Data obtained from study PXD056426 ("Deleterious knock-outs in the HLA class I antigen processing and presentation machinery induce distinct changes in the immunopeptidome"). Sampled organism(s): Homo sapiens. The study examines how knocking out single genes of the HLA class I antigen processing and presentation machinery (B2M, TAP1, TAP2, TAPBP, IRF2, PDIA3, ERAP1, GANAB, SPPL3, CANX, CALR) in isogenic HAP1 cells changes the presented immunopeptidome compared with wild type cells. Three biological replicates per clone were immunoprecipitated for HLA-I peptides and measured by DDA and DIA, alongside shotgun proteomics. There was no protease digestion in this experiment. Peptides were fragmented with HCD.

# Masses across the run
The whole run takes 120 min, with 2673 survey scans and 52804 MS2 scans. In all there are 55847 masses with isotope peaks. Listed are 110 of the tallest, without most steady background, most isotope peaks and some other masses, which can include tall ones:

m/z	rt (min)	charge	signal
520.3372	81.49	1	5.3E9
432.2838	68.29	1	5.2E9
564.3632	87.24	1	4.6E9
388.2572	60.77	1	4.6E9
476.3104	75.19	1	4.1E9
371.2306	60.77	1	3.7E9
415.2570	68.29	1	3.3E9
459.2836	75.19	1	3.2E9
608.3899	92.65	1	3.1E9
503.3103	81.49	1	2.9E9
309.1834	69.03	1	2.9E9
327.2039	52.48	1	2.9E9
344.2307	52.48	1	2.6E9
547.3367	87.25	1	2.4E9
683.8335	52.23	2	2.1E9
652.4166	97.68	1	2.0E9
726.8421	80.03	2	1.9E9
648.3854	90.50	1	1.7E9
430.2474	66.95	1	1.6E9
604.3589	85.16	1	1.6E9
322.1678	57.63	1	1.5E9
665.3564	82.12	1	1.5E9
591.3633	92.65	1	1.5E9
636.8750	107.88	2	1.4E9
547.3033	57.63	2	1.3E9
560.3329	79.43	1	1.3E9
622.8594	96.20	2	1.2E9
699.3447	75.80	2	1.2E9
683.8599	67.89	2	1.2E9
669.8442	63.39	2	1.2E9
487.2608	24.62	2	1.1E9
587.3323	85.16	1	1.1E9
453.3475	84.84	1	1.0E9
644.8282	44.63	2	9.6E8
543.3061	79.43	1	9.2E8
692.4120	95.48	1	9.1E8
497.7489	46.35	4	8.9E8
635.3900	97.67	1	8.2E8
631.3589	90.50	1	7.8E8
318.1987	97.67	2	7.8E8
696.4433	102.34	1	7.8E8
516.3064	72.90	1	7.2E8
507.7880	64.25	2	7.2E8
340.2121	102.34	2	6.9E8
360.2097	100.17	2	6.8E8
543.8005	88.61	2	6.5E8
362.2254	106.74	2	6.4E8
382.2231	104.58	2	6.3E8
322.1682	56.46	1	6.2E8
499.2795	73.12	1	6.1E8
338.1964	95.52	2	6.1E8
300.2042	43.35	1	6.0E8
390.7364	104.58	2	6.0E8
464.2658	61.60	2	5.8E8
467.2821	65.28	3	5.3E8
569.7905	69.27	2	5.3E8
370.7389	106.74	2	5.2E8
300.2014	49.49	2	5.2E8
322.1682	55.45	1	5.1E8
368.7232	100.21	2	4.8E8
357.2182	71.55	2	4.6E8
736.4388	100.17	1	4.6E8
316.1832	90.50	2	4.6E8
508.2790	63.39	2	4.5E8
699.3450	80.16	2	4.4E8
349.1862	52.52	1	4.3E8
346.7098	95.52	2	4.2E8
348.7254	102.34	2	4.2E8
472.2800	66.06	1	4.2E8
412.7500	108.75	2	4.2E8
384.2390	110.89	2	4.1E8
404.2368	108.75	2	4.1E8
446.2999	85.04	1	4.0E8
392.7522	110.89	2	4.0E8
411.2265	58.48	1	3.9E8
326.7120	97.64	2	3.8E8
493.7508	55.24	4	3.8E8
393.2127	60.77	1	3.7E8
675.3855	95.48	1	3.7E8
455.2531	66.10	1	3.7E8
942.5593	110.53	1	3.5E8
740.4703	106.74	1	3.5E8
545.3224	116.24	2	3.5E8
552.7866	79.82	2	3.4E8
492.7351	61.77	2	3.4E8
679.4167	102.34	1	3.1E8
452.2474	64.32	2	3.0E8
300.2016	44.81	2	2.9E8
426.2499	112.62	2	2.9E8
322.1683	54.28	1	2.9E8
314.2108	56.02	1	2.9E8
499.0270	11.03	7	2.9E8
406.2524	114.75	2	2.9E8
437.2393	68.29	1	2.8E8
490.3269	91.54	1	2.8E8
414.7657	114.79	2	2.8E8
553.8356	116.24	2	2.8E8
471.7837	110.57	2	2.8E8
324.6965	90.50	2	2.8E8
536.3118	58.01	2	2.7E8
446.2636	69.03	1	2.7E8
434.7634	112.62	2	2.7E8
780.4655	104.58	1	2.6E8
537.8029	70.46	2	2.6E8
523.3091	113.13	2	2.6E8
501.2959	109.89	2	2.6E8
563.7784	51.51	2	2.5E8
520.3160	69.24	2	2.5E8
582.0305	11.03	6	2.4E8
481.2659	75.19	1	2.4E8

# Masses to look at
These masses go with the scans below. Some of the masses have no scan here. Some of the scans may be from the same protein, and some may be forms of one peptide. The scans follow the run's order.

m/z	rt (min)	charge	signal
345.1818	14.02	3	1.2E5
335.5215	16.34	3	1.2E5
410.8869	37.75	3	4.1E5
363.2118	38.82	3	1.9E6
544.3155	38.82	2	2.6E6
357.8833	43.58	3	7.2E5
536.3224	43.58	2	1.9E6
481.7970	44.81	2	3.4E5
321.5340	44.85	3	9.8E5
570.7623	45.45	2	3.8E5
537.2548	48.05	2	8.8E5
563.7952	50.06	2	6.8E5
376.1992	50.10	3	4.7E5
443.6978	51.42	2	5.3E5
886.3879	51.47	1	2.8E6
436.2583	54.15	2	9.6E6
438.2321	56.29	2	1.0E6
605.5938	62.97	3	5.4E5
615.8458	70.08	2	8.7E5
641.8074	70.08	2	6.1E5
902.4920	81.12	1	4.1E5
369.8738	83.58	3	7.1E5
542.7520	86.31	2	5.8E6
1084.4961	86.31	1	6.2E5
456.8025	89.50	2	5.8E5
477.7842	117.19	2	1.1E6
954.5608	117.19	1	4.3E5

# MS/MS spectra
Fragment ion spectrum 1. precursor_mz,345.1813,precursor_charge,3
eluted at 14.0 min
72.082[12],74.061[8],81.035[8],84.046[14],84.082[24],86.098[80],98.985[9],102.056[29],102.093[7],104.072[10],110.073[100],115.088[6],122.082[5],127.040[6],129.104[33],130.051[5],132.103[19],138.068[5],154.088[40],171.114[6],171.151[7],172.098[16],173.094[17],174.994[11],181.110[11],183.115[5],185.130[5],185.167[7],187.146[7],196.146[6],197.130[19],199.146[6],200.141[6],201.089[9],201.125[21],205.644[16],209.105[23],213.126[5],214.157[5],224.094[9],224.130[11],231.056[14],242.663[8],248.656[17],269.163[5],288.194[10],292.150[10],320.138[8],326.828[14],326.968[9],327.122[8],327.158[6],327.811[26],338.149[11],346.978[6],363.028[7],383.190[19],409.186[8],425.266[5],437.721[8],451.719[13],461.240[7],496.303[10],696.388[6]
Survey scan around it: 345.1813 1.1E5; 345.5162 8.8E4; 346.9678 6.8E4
Annotated peaks: imm(E-H2O) 84.046 | imm(L/I) 86.098 | imm(E) 102.056 | imm(H) 110.073 | y1 132.103 | a2 181.110 | b2 209.105 | y4(2+) 248.656 | y2 269.163 | b3-H2O 320.138 | b3 338.149 | b7(2+) 383.190 | b4 409.186 | y3 425.266 | b8(2+) 451.719 | y4 496.303 | y6 696.388
Candidates:
1. HAEAEARHL - high
Source protein: Calumenin (CALU, O43852)

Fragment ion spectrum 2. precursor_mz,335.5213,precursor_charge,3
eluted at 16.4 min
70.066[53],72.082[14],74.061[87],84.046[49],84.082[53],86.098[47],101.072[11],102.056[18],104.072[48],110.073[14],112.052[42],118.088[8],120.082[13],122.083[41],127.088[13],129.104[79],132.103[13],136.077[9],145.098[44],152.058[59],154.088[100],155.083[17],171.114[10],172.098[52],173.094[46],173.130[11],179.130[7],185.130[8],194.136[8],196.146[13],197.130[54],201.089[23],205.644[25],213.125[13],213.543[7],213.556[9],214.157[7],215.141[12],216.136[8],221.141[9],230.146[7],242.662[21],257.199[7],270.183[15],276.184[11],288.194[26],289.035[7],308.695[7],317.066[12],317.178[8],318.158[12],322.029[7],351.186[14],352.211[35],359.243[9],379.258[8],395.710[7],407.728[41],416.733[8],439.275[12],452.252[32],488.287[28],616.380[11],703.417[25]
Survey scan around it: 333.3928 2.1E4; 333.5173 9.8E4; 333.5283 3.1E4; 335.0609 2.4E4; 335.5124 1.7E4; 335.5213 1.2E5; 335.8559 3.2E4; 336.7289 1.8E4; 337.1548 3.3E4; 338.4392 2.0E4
Annotated peaks: a1 74.061 | imm(E-H2O) 84.046 | imm(K-NH3) 84.082 | imm(L/I) 86.098 | imm(E) 102.056 | y1 132.103 | a2 145.098 | b2-H2O 155.083 | b2 173.094 | y2-H2O 185.130 | y5(2+) 308.695 | y6(2+) 352.211 | y3 359.243 | y7-H2O(2+) 407.728 | y7(2+) 416.733 | y8(2+) 452.252 | y4 488.287 | y5 616.380 | y6 703.417
Candidates:
1. TAESKERAL - high
Source protein: Transforming acidic coiled-coil-containing protein 3 (TACC3, Q9Y6A5)

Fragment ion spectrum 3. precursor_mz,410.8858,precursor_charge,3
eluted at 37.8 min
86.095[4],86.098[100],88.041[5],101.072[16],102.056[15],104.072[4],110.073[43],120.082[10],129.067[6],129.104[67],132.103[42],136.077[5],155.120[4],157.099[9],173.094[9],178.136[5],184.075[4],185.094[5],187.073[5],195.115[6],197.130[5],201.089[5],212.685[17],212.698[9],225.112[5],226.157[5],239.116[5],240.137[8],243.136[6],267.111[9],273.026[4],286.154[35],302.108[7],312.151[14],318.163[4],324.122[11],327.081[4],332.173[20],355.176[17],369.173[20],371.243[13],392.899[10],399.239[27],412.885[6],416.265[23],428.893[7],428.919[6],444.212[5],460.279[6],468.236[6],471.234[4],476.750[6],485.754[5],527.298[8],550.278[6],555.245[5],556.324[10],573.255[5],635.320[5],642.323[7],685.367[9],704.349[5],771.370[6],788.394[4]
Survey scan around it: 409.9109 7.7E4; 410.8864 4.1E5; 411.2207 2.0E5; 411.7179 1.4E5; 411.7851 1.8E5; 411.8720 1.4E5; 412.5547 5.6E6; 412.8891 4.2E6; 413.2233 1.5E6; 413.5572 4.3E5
Annotated peaks: imm(L/I) 86.098 | imm(D) 88.041 | imm(Q) 101.072 | imm(E) 102.056 | y1 132.103 | y2-H2O 243.136 | b2 286.154 | a3 371.243 | b3 399.239 | internal DEKA 444.212 | y4 460.279 | b8-H2O(2+) 476.750 | b8(2+) 485.754 | b4 527.298 | b9(2+) 550.278 | b5 642.323 | y6 704.349 | b6 771.370
Candidates:
1. RELQDEKAEL - high
Source protein: RUN and FYVE domain-containing protein 1 (RUFY1, Q96T51)

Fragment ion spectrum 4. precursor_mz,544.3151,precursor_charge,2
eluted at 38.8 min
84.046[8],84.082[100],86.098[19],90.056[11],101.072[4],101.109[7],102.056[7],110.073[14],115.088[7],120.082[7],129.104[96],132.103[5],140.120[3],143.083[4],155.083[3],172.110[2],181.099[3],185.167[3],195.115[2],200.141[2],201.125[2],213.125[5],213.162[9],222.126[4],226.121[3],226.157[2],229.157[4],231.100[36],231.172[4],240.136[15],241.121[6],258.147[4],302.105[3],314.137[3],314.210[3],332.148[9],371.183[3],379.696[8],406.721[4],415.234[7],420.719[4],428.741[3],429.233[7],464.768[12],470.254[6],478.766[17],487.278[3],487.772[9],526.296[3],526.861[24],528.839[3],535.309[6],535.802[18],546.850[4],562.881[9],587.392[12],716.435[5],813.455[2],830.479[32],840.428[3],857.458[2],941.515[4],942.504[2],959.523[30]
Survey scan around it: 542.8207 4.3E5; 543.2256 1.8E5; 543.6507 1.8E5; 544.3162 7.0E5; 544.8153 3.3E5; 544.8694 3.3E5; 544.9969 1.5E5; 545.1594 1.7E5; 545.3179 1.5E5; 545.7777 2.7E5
Annotated peaks: imm(E-H2O) 84.046 | imm(K-NH3) 84.082 | imm(L/I) 86.098 | a1 101.109 | imm(E) 102.056 | y1 132.103 | y2-H2O 213.162 | y2 231.172 | b2-H2O 240.136 | b2-NH3 241.121 | b2 258.147 | b6-NH3(2+) 371.183 | b6(2+) 379.696 | b7-NH3(2+) 420.719 | b7(2+) 429.233 | b8-NH3(2+) 470.254 | b8(2+) 478.766 | precursor-H2O(2+) 535.309 | precursor-NH3(2+) 535.802 | y5 587.392 | y6 716.435 | y7-NH3 813.455 | y7 830.479 | b7-NH3 840.428 | b7 857.458 | y8-H2O 941.515 | y8-NH3 942.504 | y8 959.523
Candidates:
1. KENETRVVL - high
Source protein: Integrin alpha-IIb (ITGA2B, P08514)

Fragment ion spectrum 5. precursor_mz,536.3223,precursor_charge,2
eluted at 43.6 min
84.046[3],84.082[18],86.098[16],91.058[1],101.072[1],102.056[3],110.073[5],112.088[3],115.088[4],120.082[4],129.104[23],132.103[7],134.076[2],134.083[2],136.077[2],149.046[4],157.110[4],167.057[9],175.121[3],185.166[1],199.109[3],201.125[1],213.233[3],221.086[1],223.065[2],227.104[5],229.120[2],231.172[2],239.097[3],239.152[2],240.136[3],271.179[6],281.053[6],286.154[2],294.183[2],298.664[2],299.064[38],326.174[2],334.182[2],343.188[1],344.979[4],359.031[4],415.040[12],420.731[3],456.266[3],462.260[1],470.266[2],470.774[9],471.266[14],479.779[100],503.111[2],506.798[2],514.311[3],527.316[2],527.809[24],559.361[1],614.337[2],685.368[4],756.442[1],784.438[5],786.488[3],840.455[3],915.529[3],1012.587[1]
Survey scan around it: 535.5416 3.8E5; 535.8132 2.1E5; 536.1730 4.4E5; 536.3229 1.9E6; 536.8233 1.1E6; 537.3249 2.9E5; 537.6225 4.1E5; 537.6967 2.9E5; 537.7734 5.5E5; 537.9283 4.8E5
Annotated peaks: imm(E-H2O) 84.046 | imm(L/I) 86.098 | imm(Q) 101.072 | imm(E) 102.056 | imm(R-NH3) 112.088 | y1 132.103 | y2-NH3 271.179 | b2 286.154 | b5-H2O(2+) 298.664 | b6-H2O(2+) 334.182 | b6(2+) 343.188 | b8-NH3(2+) 462.260 | b8(2+) 470.774 | precursor-H2O(2+) 527.316 | precursor-NH3(2+) 527.809 | y5 559.361 | b5 614.337 | b6 685.368 | a7 756.442 | b7 784.438 | y7 786.488 | y8 915.529
Candidates:
1. REVQTAVRL - high
Source protein: Histone H2B type 3-B (H2BC26, Q8N257) (or a close relative)

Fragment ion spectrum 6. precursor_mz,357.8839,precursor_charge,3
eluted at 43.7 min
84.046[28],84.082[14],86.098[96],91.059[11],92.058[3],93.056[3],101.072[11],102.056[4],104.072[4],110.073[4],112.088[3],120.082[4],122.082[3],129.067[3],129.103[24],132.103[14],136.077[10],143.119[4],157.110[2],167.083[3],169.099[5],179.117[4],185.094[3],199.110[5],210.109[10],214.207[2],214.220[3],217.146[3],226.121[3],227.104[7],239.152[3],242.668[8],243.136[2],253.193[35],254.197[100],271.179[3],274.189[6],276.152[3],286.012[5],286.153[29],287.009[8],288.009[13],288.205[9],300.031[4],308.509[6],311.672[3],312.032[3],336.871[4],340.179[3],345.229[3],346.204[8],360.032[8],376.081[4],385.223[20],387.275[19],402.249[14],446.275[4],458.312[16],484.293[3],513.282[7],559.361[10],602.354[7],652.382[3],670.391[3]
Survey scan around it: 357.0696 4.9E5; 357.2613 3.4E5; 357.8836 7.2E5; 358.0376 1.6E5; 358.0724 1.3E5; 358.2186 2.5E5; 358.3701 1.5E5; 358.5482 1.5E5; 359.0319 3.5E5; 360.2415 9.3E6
Same neutral mass as scan 5, in a different charge state and at about the same time. The peaks in common include scan 5's b2, y1 and y5.
Annotated peaks: imm(E-H2O) 84.046 | imm(L/I) 86.098 | imm(Q) 101.072 | imm(E) 102.056 | imm(R-NH3) 112.088 | y1 132.103 | y2-NH3 271.179 | b2 286.153 | y2 288.205 | b3 385.223 | y3 387.275 | y4 458.312 | b4 513.282 | y5 559.361 | y6-NH3 670.391
Candidates:
1. REVQTAVRL - high
Source protein: Histone H2B type 3-B (H2BC26, Q8N257) (or a close relative)

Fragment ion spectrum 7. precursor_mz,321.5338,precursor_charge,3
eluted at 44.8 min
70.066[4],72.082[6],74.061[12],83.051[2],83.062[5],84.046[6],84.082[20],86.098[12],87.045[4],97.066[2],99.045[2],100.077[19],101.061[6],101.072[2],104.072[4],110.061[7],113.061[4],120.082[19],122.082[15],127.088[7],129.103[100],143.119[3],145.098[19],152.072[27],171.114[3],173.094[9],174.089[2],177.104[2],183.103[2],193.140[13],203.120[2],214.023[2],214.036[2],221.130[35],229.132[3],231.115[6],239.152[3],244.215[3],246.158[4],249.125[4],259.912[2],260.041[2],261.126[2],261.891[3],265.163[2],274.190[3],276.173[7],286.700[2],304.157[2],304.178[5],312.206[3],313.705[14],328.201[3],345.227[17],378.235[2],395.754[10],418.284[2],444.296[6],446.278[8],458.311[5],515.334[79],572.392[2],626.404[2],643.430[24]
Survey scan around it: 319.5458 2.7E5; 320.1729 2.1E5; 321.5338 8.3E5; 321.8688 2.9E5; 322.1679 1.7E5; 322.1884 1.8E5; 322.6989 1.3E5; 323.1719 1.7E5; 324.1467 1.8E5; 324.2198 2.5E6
Annotated peaks: imm(V) 72.082 | imm(T) 74.061 | imm(K-NH3) 84.082 | imm(L/I) 86.098 | imm(F) 120.082 | a2 145.098 | b2 173.094 | y2-NH3 229.132 | y2 246.158 | y6-NH3(2+) 313.705 | y3-NH3 328.201 | y3 345.227 | y7(2+) 395.754 | y8(2+) 446.278 | y4 458.311 | y5 515.334 | y6-NH3 626.404 | y6 643.430
Candidates:
1. ATFKGIVRA - high
Source protein: ATP-citrate synthase (ACLY, P53396)

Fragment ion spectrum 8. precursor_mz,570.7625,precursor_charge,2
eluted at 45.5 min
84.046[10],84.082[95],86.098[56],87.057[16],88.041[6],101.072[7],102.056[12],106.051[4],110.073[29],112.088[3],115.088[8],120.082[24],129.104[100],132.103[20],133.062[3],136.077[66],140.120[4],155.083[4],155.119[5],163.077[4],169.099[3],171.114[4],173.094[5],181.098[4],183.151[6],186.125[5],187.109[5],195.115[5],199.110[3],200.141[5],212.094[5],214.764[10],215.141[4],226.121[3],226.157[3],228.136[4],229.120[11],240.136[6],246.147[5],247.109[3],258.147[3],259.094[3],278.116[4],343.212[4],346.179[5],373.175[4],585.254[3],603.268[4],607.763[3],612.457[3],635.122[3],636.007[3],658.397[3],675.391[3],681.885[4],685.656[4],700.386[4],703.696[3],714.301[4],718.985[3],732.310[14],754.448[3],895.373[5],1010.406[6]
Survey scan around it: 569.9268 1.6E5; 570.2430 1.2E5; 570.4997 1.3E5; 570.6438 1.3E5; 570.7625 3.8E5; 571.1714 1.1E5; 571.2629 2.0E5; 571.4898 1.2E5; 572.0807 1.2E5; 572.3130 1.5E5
Annotated peaks: imm(E-H2O) 84.046 | imm(K-NH3) 84.082 | imm(L/I) 86.098 | imm(N) 87.057 | imm(D) 88.041 | imm(E) 102.056 | y1 132.103 | imm(Y) 136.077 | y2-H2O 228.136 | y2-NH3 229.120 | b2-H2O 240.136 | y2 246.147 | b2 258.147 | b3 373.175 | b5-H2O 585.254 | b5 603.268 | b6-H2O 714.301 | b6 732.310 | b7 895.373
Candidates:
1. KEDTEEYNL - high
Source protein: Heterogeneous nuclear ribonucleoprotein A3 (HNRNPA3, P51991)

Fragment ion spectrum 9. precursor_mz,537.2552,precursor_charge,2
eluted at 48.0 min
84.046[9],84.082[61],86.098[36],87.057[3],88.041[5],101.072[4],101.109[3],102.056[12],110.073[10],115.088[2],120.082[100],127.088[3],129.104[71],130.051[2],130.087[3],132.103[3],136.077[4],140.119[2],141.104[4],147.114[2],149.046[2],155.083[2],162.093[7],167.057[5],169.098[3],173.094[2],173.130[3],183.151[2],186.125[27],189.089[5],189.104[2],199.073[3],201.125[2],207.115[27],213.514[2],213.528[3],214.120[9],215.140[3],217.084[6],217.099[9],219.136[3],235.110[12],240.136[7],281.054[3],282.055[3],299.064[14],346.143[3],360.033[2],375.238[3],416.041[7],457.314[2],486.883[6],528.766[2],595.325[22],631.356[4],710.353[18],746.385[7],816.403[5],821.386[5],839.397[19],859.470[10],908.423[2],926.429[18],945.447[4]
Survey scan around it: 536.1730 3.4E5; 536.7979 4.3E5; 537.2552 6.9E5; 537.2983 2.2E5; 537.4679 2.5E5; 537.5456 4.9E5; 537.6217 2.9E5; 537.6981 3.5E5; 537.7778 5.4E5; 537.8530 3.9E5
Annotated peaks: imm(E-H2O) 84.046 | imm(D) 88.041 | imm(E) 102.056 | imm(F) 120.082 | imm(Y) 136.077 | y2-H2O 201.125 | a2 207.115 | b2-H2O 217.099 | y2 219.136 | b2 235.110 | b3-H2O 346.143 | y3 375.238 | y5 595.325 | y6 710.353 | y7-H2O 821.386 | y7 839.397 | y8-H2O 908.423 | y8 926.429
Candidates:
1. FSEDGYRTV - high
Source protein: Frizzled-2 (FZD2, Q14332)

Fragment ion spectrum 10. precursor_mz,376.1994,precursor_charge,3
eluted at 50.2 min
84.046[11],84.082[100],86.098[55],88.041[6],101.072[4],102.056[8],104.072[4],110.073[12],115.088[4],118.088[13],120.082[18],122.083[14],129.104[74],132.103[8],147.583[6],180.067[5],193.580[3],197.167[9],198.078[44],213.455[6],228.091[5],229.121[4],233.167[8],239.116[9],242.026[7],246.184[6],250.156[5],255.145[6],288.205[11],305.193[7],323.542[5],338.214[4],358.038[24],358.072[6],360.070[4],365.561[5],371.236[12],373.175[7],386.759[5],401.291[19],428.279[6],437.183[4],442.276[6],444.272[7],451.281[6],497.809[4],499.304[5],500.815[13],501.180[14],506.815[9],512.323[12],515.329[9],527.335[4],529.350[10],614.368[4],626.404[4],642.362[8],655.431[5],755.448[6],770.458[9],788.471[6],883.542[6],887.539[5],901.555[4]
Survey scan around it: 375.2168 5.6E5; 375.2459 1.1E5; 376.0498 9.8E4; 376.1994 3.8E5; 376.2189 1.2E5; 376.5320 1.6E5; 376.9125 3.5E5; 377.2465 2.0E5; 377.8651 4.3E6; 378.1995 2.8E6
Annotated peaks: imm(Q-NH3) 84.046 | imm(L/I) 86.098 | imm(D) 88.041 | imm(Q) 101.072 | imm(H) 110.073 | y1 132.103 | b3(2+) 193.580 | b2 239.116 | y2 288.205 | y5-NH3(2+) 305.193 | y3 401.291 | b4-CH4SO 437.183 | b4 501.180 | y4-NH3 512.323 | y4 529.350 | y5 626.404
Candidates:
1. HTM[Oxidation]DPQLRL - high
Source protein: Fatty acid synthase (FASN, P49327)

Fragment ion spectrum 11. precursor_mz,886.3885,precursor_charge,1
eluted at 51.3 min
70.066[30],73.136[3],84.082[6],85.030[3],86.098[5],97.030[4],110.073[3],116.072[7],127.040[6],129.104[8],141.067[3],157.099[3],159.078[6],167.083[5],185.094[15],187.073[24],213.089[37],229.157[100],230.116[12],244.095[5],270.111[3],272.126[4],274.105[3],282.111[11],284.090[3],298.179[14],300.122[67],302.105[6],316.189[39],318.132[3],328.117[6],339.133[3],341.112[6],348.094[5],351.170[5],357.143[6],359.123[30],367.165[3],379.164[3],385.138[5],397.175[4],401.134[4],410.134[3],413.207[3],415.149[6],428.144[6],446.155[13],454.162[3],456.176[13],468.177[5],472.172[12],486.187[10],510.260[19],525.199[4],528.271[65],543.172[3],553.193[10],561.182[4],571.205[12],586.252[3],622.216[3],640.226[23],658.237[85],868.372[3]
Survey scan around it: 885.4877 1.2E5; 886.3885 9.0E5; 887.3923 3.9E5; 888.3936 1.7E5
Annotated peaks: imm(P) 70.066 | imm(L/I) 86.098 | internal SP-CO 157.099 | a2 159.078 | internal SP-H2O 167.083 | internal SP 185.094 | b2 187.073 | internal DP 213.089 | y2 229.157 | b3 244.095 | internal GDP 270.111 | internal PDS-H2O 282.111 | internal EGD-H2O 284.090 | y3-H2O 298.179 | internal PDS 300.122 | internal EGD 302.105 | y3 316.189 | internal DPD 328.117 | b4-H2O 341.112 | b4 359.123 | internal GDPD 385.138 | internal PDSP 397.175 | y4-H2O 413.207 | internal DPDS 415.149 | b5 456.176 | y5-H2O 510.260 | y5 528.271 | b6-H2O 553.193 | b6 571.205 | b7-H2O 640.226 | b7 658.237 | precursor-H2O 868.372
Candidates:
1. GEGDPDSPL - high
Source protein: Pleckstrin homology domain-containing family H member 1 (PLEKHH1, Q9ULM0)

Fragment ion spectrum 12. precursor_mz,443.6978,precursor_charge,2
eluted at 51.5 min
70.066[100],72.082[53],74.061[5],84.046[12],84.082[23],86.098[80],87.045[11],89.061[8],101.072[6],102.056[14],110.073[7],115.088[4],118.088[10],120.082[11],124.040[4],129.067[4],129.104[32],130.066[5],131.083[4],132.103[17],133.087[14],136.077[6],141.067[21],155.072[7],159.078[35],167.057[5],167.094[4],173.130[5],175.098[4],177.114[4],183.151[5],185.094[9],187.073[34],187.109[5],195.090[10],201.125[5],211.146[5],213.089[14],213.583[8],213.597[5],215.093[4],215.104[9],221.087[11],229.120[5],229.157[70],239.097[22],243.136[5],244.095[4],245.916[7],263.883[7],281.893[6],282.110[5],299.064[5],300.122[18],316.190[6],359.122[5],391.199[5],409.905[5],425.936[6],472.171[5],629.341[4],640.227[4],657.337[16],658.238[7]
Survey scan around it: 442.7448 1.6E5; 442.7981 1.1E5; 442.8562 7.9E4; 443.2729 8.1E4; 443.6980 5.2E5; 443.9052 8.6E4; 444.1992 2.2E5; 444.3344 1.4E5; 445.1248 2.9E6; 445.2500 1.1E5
Same neutral mass as scan 11, in a different charge state and at about the same time. Recurring here: that scan's b2, b3, b4, b7, y2 and y3.
Annotated peaks: imm(P) 70.066 | imm(E-H2O) 84.046 | imm(L/I) 86.098 | imm(E) 102.056 | y1 132.103 | a2 159.078 | internal SP 185.094 | b2 187.073 | y2-H2O 211.146 | internal DP 213.089 | y2 229.157 | b3 244.095 | internal PDS-H2O 282.110 | internal PDS 300.122 | y3 316.190 | b4 359.122 | b7-H2O 640.227 | b7 658.238
Candidates:
1. GEGDPDSPL - high
Source protein: Pleckstrin homology domain-containing family H member 1 (PLEKHH1, Q9ULM0)

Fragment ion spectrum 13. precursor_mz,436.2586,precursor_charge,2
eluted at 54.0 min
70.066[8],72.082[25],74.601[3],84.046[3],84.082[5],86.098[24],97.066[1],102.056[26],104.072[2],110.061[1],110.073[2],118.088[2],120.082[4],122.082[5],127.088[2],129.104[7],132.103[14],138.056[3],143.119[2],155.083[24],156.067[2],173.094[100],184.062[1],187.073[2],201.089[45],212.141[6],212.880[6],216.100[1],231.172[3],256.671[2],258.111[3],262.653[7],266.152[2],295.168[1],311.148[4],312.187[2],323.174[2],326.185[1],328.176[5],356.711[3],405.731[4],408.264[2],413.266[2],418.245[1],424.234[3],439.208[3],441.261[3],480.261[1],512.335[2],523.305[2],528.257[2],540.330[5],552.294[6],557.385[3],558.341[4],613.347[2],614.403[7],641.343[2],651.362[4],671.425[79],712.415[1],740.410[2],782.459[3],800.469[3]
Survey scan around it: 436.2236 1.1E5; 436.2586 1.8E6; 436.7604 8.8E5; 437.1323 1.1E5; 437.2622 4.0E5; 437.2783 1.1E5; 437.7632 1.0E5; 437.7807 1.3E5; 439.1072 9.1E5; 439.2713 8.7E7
Annotated peaks: imm(V) 72.082 | imm(E-H2O) 84.046 | imm(L/I) 86.098 | imm(E) 102.056 | y1 132.103 | a2 173.094 | internal EG 187.073 | b2 201.089 | y2 231.172 | b3 258.111 | internal GGGR 328.176 | b6 528.257 | y5 557.385 | a7 613.347 | y6 614.403 | b7 641.343 | y7 671.425 | a8 712.415 | b8 740.410 | y8-H2O 782.459 | y8 800.469
Candidates:
1. AEGGGRIVL - high
Source protein: Membrane-bound transcription factor site-1 protease (MBTPS1, Q14703)

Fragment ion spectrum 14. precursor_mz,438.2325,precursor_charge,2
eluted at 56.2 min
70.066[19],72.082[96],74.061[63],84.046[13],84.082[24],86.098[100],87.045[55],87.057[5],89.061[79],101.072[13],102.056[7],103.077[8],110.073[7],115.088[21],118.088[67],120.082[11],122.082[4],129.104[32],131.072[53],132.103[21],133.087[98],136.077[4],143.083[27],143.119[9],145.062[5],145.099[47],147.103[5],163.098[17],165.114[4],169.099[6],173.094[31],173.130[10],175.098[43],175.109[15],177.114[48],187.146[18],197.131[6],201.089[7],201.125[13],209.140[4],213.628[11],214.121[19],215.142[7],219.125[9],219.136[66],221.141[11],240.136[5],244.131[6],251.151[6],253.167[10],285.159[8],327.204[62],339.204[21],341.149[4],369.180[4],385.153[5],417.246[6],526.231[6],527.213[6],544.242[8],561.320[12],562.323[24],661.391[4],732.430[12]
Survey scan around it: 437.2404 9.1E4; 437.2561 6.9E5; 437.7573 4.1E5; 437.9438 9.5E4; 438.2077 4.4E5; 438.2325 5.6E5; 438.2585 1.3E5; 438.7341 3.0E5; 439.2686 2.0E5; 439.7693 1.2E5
Annotated peaks: imm(V) 72.082 | a1 74.061 | imm(E-H2O) 84.046 | imm(L/I) 86.098 | imm(N) 87.057 | imm(E) 102.056 | y1 118.088 | a2 145.099 | b2 173.094 | y2-H2O 201.125 | y2 219.136 | b3 244.131 | internal NGL 285.159 | b6-H2O 526.231 | b6-NH3 527.213 | b6 544.242
Candidates:
1. TAAENGLTV - high
Source protein: General transcription factor 3C polypeptide 1 (GTF3C1, Q12789)

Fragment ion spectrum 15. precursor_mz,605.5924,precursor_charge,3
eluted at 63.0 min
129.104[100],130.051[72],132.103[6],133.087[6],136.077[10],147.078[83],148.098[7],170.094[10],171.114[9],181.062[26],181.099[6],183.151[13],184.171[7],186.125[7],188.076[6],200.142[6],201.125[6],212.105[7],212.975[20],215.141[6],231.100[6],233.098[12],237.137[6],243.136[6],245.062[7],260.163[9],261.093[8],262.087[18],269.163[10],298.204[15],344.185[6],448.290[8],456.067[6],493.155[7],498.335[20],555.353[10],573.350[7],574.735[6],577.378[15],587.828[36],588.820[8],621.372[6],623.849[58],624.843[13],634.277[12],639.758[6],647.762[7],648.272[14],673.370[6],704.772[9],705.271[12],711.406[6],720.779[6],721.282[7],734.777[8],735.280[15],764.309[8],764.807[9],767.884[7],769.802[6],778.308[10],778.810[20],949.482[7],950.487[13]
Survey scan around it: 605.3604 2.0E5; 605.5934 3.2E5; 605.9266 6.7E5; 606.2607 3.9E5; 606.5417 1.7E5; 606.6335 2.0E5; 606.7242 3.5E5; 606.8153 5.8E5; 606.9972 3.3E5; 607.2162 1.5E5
Annotated peaks: none
Candidates: no reliable match

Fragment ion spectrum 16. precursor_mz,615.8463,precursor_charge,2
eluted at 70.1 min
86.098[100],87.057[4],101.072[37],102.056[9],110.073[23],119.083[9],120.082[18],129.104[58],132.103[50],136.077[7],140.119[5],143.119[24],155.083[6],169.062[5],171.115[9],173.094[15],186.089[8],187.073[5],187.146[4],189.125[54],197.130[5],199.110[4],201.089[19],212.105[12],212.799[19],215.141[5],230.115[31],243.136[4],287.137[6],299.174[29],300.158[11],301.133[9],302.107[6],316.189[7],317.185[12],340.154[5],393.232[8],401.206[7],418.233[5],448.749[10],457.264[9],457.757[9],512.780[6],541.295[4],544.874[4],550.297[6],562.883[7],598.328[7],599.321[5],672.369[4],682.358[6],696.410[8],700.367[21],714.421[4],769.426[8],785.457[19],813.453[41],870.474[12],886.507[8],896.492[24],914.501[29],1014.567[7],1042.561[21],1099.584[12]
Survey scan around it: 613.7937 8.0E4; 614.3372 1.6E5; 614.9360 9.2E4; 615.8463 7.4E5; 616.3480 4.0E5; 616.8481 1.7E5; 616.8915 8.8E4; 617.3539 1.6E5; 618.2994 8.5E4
Annotated peaks: imm(L/I) 86.098 | imm(Q) 101.072 | imm(E) 102.056 | y1 132.103 | y2-H2O 171.115 | a2 173.094 | internal QG 186.089 | internal TL-CO 187.146 | y2 189.125 | internal TL-H2O 197.130 | b2 201.089 | internal TQ-H2O 212.105 | internal TL 215.141 | internal TQ 230.115 | internal EI 243.136 | internal TQG 287.137 | y3-H2O 299.174 | internal TLT 316.189 | y3 317.185 | y4-NH3 401.206 | y4 418.233 | b8-H2O(2+) 448.749 | b8(2+) 457.757 | b9-H2O(2+) 512.780 | b10-H2O(2+) 541.295 | b10(2+) 550.297 | b5 599.321 | a6 672.369 | b6-H2O 682.358 | b6 700.367 | a7 785.457 | b7 813.453 | a8 886.507 | b8-H2O 896.492 | b8 914.501 | a9 1014.567 | b9 1042.561 | b10 1099.584
Candidates:
1. AEIRETLTQGL - high
Source protein: Lanosterol synthase (LSS, P48449)

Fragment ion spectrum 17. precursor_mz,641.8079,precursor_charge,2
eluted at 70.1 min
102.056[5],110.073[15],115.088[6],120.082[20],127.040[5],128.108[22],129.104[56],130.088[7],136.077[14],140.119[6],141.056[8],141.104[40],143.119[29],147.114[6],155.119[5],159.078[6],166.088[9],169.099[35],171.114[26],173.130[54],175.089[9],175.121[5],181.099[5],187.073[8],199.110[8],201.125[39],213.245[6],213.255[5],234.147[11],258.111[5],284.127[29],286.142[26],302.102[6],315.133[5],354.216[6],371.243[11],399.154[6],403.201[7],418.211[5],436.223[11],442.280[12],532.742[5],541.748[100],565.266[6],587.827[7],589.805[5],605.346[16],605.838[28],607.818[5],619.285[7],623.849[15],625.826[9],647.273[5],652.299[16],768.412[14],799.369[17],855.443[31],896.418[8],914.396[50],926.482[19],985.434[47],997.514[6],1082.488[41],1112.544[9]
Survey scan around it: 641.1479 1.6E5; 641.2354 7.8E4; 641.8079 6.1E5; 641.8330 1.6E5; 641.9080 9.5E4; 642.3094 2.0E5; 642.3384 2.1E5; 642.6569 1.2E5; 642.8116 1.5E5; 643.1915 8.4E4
Annotated peaks: none
Candidates: no confident match

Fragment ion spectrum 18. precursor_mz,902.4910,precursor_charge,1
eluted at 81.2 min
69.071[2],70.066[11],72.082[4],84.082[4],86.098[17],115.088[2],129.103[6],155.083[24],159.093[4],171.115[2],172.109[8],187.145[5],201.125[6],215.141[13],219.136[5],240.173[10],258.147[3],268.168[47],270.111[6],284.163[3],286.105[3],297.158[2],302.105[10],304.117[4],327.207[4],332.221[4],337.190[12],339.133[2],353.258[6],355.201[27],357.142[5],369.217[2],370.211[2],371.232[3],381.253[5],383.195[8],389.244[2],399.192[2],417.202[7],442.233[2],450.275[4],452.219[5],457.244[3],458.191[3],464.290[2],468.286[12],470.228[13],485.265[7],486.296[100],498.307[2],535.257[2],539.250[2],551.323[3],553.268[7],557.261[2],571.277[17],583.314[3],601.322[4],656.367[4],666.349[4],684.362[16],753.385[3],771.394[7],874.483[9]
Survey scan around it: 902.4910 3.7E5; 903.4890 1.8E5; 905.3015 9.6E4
Annotated peaks: imm(P) 70.066 | imm(L/I) 86.098 | internal PG 155.083 | internal GL 171.115 | a2 187.145 | y2-H2O 201.125 | b2 215.141 | y2 219.136 | internal GLS 258.147 | internal PGL 268.168 | internal DPG 270.111 | internal TSD-H2O 286.105 | internal TSD 304.117 | y3 332.221 | internal PGLS 355.201 | internal SDPG 357.142 | y4-H2O 371.232 | internal DPGL 383.195 | y4 389.244 | b4-H2O 399.192 | b4 417.202 | y5-H2O 468.286 | y5 486.296 | b6-H2O 553.268 | b6 571.277 | y6-H2O 583.314 | y6 601.322 | a7 656.367 | b7-H2O 666.349 | b7 684.362 | b8-H2O 753.385 | b8 771.394
Candidates:
1. ITSDPGLSL - medium
2. ITSDPGLLS - very low
Source protein: Methylcytosine dioxygenase TET3 (TET3, O43151), if the peptide is right

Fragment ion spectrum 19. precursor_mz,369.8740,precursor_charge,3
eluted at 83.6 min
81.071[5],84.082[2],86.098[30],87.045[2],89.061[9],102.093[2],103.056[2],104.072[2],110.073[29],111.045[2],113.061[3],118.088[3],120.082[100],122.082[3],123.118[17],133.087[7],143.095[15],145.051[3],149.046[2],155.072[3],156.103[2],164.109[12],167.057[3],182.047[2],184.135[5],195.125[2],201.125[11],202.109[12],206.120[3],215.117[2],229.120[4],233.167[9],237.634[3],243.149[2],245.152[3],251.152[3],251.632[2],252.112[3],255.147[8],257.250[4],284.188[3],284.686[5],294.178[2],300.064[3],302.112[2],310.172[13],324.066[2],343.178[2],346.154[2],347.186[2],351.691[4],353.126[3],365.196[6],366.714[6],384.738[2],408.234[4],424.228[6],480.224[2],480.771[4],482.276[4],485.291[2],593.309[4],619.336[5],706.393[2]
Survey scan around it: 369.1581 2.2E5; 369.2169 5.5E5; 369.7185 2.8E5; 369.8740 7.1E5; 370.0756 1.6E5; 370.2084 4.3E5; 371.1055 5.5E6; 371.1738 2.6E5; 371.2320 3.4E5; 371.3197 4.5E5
Annotated peaks: imm(L/I) 86.098 | imm(H) 110.073 | y1 118.088 | imm(F) 120.082 | internal LD-CO 201.125 | internal LD 229.120 | a2 233.167 | b2-H2O 243.149 | internal IH 251.152 | internal HN 252.112 | y2 255.147 | y5(2+) 310.172 | internal IHN 365.196 | y6(2+) 366.714 | y7(2+) 424.228 | internal DIHN 480.224 | y8(2+) 480.771 | y4 482.276 | y5 619.336
Candidates:
1. FLDIHNIHV - high
Source protein: Phosphatidylinositol-3,5-bisphosphate 3-phosphatase MTMR2 (MTMR2, Q13614) (or a close relative)

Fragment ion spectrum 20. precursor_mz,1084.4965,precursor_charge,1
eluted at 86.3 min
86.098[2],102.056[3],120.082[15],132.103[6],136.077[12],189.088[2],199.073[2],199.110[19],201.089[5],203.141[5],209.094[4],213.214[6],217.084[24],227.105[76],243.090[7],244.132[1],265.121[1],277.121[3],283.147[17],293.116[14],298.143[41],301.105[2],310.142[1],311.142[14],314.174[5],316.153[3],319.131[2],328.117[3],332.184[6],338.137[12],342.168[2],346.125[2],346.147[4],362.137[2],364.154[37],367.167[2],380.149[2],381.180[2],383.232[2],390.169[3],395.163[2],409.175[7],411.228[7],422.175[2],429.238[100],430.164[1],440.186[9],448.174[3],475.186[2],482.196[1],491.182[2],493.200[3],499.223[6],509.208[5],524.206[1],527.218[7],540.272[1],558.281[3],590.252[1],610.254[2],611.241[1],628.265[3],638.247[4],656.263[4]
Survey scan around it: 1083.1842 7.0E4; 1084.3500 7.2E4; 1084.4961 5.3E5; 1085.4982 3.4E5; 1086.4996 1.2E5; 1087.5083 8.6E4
Annotated peaks: imm(L/I) 86.098 | imm(E) 102.056 | imm(F) 120.082 | y1 132.103 | imm(Y) 136.077 | a2 189.088 | internal EP-CO 199.110 | internal EA 201.089 | y2 203.141 | internal EP-H2O 209.094 | b2 217.084 | internal EP 227.105 | internal YE-CO 265.121 | internal EF 277.121 | internal FY-CO 283.147 | internal YE 293.116 | internal PEA 298.143 | internal FY 311.142 | y3-H2O 314.174 | y3 332.184 | b3 364.154 | internal YEP 390.169 | y4-H2O 411.228 | internal EFY-H2O 422.175 | y4 429.238 | internal EFY 440.186 | a4 499.223 | b4-H2O 509.208 | b4 527.218 | y5-H2O 540.272 | y5 558.281 | a5 628.265 | b5-H2O 638.247 | b5 656.263
Candidates:
1. SEFYEPEAL - high
Source protein: RUN and FYVE domain-containing protein 1 (RUFY1, Q96T51)

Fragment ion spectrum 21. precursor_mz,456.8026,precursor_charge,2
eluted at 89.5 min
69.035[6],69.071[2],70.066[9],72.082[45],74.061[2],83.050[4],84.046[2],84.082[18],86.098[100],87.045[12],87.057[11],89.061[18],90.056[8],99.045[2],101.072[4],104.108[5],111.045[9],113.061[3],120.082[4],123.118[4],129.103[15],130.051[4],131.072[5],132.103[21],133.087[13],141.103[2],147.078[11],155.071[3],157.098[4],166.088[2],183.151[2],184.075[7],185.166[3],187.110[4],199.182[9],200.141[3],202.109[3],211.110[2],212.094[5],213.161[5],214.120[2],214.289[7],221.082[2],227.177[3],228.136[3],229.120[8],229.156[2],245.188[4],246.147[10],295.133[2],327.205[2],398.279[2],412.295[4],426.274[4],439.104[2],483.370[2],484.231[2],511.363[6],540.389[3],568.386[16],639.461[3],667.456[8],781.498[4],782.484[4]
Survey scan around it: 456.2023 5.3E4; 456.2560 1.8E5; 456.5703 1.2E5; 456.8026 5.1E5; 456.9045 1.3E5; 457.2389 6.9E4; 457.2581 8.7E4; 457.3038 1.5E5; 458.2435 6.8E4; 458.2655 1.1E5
Annotated peaks: imm(V) 72.082 | imm(K-NH3) 84.082 | imm(L/I) 86.098 | imm(N) 87.057 | internal VG-CO 129.103 | y1 132.103 | internal VG 157.098 | internal LV-CO 185.166 | internal LV 213.161 | internal VN 214.120 | y2-H2O 228.136 | y2-NH3 229.120 | y2 246.147 | y3-H2O 327.205 | b4 412.295 | a5 483.370 | b5 511.363 | a6 540.389 | b6 568.386 | a7 639.461 | b7 667.456 | b8 781.498
Candidates:
1. KLGLVGVNL - high
Source protein: ATP-citrate synthase (ACLY, P53396)

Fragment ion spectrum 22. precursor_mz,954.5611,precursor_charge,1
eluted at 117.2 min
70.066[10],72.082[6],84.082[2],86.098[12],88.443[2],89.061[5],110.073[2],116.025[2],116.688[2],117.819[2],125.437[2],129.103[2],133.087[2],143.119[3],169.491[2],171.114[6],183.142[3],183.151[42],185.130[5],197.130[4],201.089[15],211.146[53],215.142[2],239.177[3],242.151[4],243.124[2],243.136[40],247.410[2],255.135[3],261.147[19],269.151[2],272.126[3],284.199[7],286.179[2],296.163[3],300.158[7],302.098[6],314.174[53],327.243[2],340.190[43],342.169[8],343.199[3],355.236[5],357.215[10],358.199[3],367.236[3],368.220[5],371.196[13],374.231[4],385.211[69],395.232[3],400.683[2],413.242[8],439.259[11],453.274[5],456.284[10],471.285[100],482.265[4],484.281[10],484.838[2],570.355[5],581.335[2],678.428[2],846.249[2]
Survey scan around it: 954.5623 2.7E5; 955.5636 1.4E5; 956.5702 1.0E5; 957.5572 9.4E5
Annotated peaks: imm(P) 70.066 | imm(V) 72.082 | imm(L/I) 86.098 | internal AV-CO 143.119 | internal AV 171.114 | internal PI-CO 183.151 | internal LA 185.130 | internal VP 197.130 | b2 201.089 | internal PI 211.146 | y2-H2O 243.136 | y2 261.147 | internal LAV 284.199 | a3 286.179 | b3 314.174 | internal PIE 340.190 | a4 357.215 | y3 374.231 | b4 385.211 | internal ELAV 413.242 | internal VPIE 439.259 | y4-H2O 453.274 | a5 456.284 | y4 471.285 | b5 484.281 | y5 570.355 | b6 581.335
Candidates:
1. AELAVPIEL - high
Source protein: Cullin-7 (CUL7, Q14999)

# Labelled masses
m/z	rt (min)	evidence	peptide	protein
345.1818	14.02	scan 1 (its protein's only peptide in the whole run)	HAEAEARHL	CALU (rests on one peptide)
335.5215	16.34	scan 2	TAESKERAL	TACC3
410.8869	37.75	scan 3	RELQDEKAEL	RUFY1
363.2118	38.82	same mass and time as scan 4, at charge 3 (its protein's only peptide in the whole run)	KENETRVVL	ITGA2B (rests on one peptide)
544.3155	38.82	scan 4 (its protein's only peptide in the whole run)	KENETRVVL	ITGA2B (rests on one peptide)
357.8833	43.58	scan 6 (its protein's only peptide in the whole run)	REVQTAVRL	H2BC26 (or a close relative) (rests on one peptide)
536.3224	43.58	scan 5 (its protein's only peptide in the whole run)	REVQTAVRL	H2BC26 (or a close relative) (rests on one peptide)
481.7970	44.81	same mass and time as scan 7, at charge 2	ATFKGIVRA	ACLY
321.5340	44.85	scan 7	ATFKGIVRA	ACLY
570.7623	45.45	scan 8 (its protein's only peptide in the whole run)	KEDTEEYNL	HNRNPA3 (rests on one peptide)
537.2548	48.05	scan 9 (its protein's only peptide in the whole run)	FSEDGYRTV	FZD2 (rests on one peptide)
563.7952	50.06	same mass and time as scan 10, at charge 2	HTM[Oxidation]DPQLRL	FASN
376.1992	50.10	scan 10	HTM[Oxidation]DPQLRL	FASN
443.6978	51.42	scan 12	GEGDPDSPL	PLEKHH1
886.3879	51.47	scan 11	GEGDPDSPL	PLEKHH1
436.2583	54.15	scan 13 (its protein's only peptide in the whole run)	AEGGGRIVL	MBTPS1 (rests on one peptide)
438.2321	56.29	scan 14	TAAENGLTV	GTF3C1
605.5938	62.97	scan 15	unassigned	-
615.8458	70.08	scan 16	AEIRETLTQGL	LSS
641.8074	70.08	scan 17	unassigned	-
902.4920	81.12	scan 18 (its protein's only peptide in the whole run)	ITSDPGLSL (uncertain)	TET3, if the peptide is right (rests on one peptide)
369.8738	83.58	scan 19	FLDIHNIHV	MTMR2 (or a close relative)
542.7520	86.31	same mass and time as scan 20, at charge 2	SEFYEPEAL	RUFY1
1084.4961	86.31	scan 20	SEFYEPEAL	RUFY1
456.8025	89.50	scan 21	KLGLVGVNL	ACLY
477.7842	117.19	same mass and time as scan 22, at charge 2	AELAVPIEL	CUL7
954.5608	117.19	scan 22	AELAVPIEL	CUL7

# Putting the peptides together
- Scans 3 and 20: 2 peptides of RUN and FYVE domain-containing protein 1 (RUFY1, Q96T51). These scans cover residues 235-243 and 590-599 of its 708 residues.
- Scans 7 and 21: 2 peptides of ATP-citrate synthase (ACLY, P53396). These scans cover residues 68-76 and 352-360 of its 1101 residues.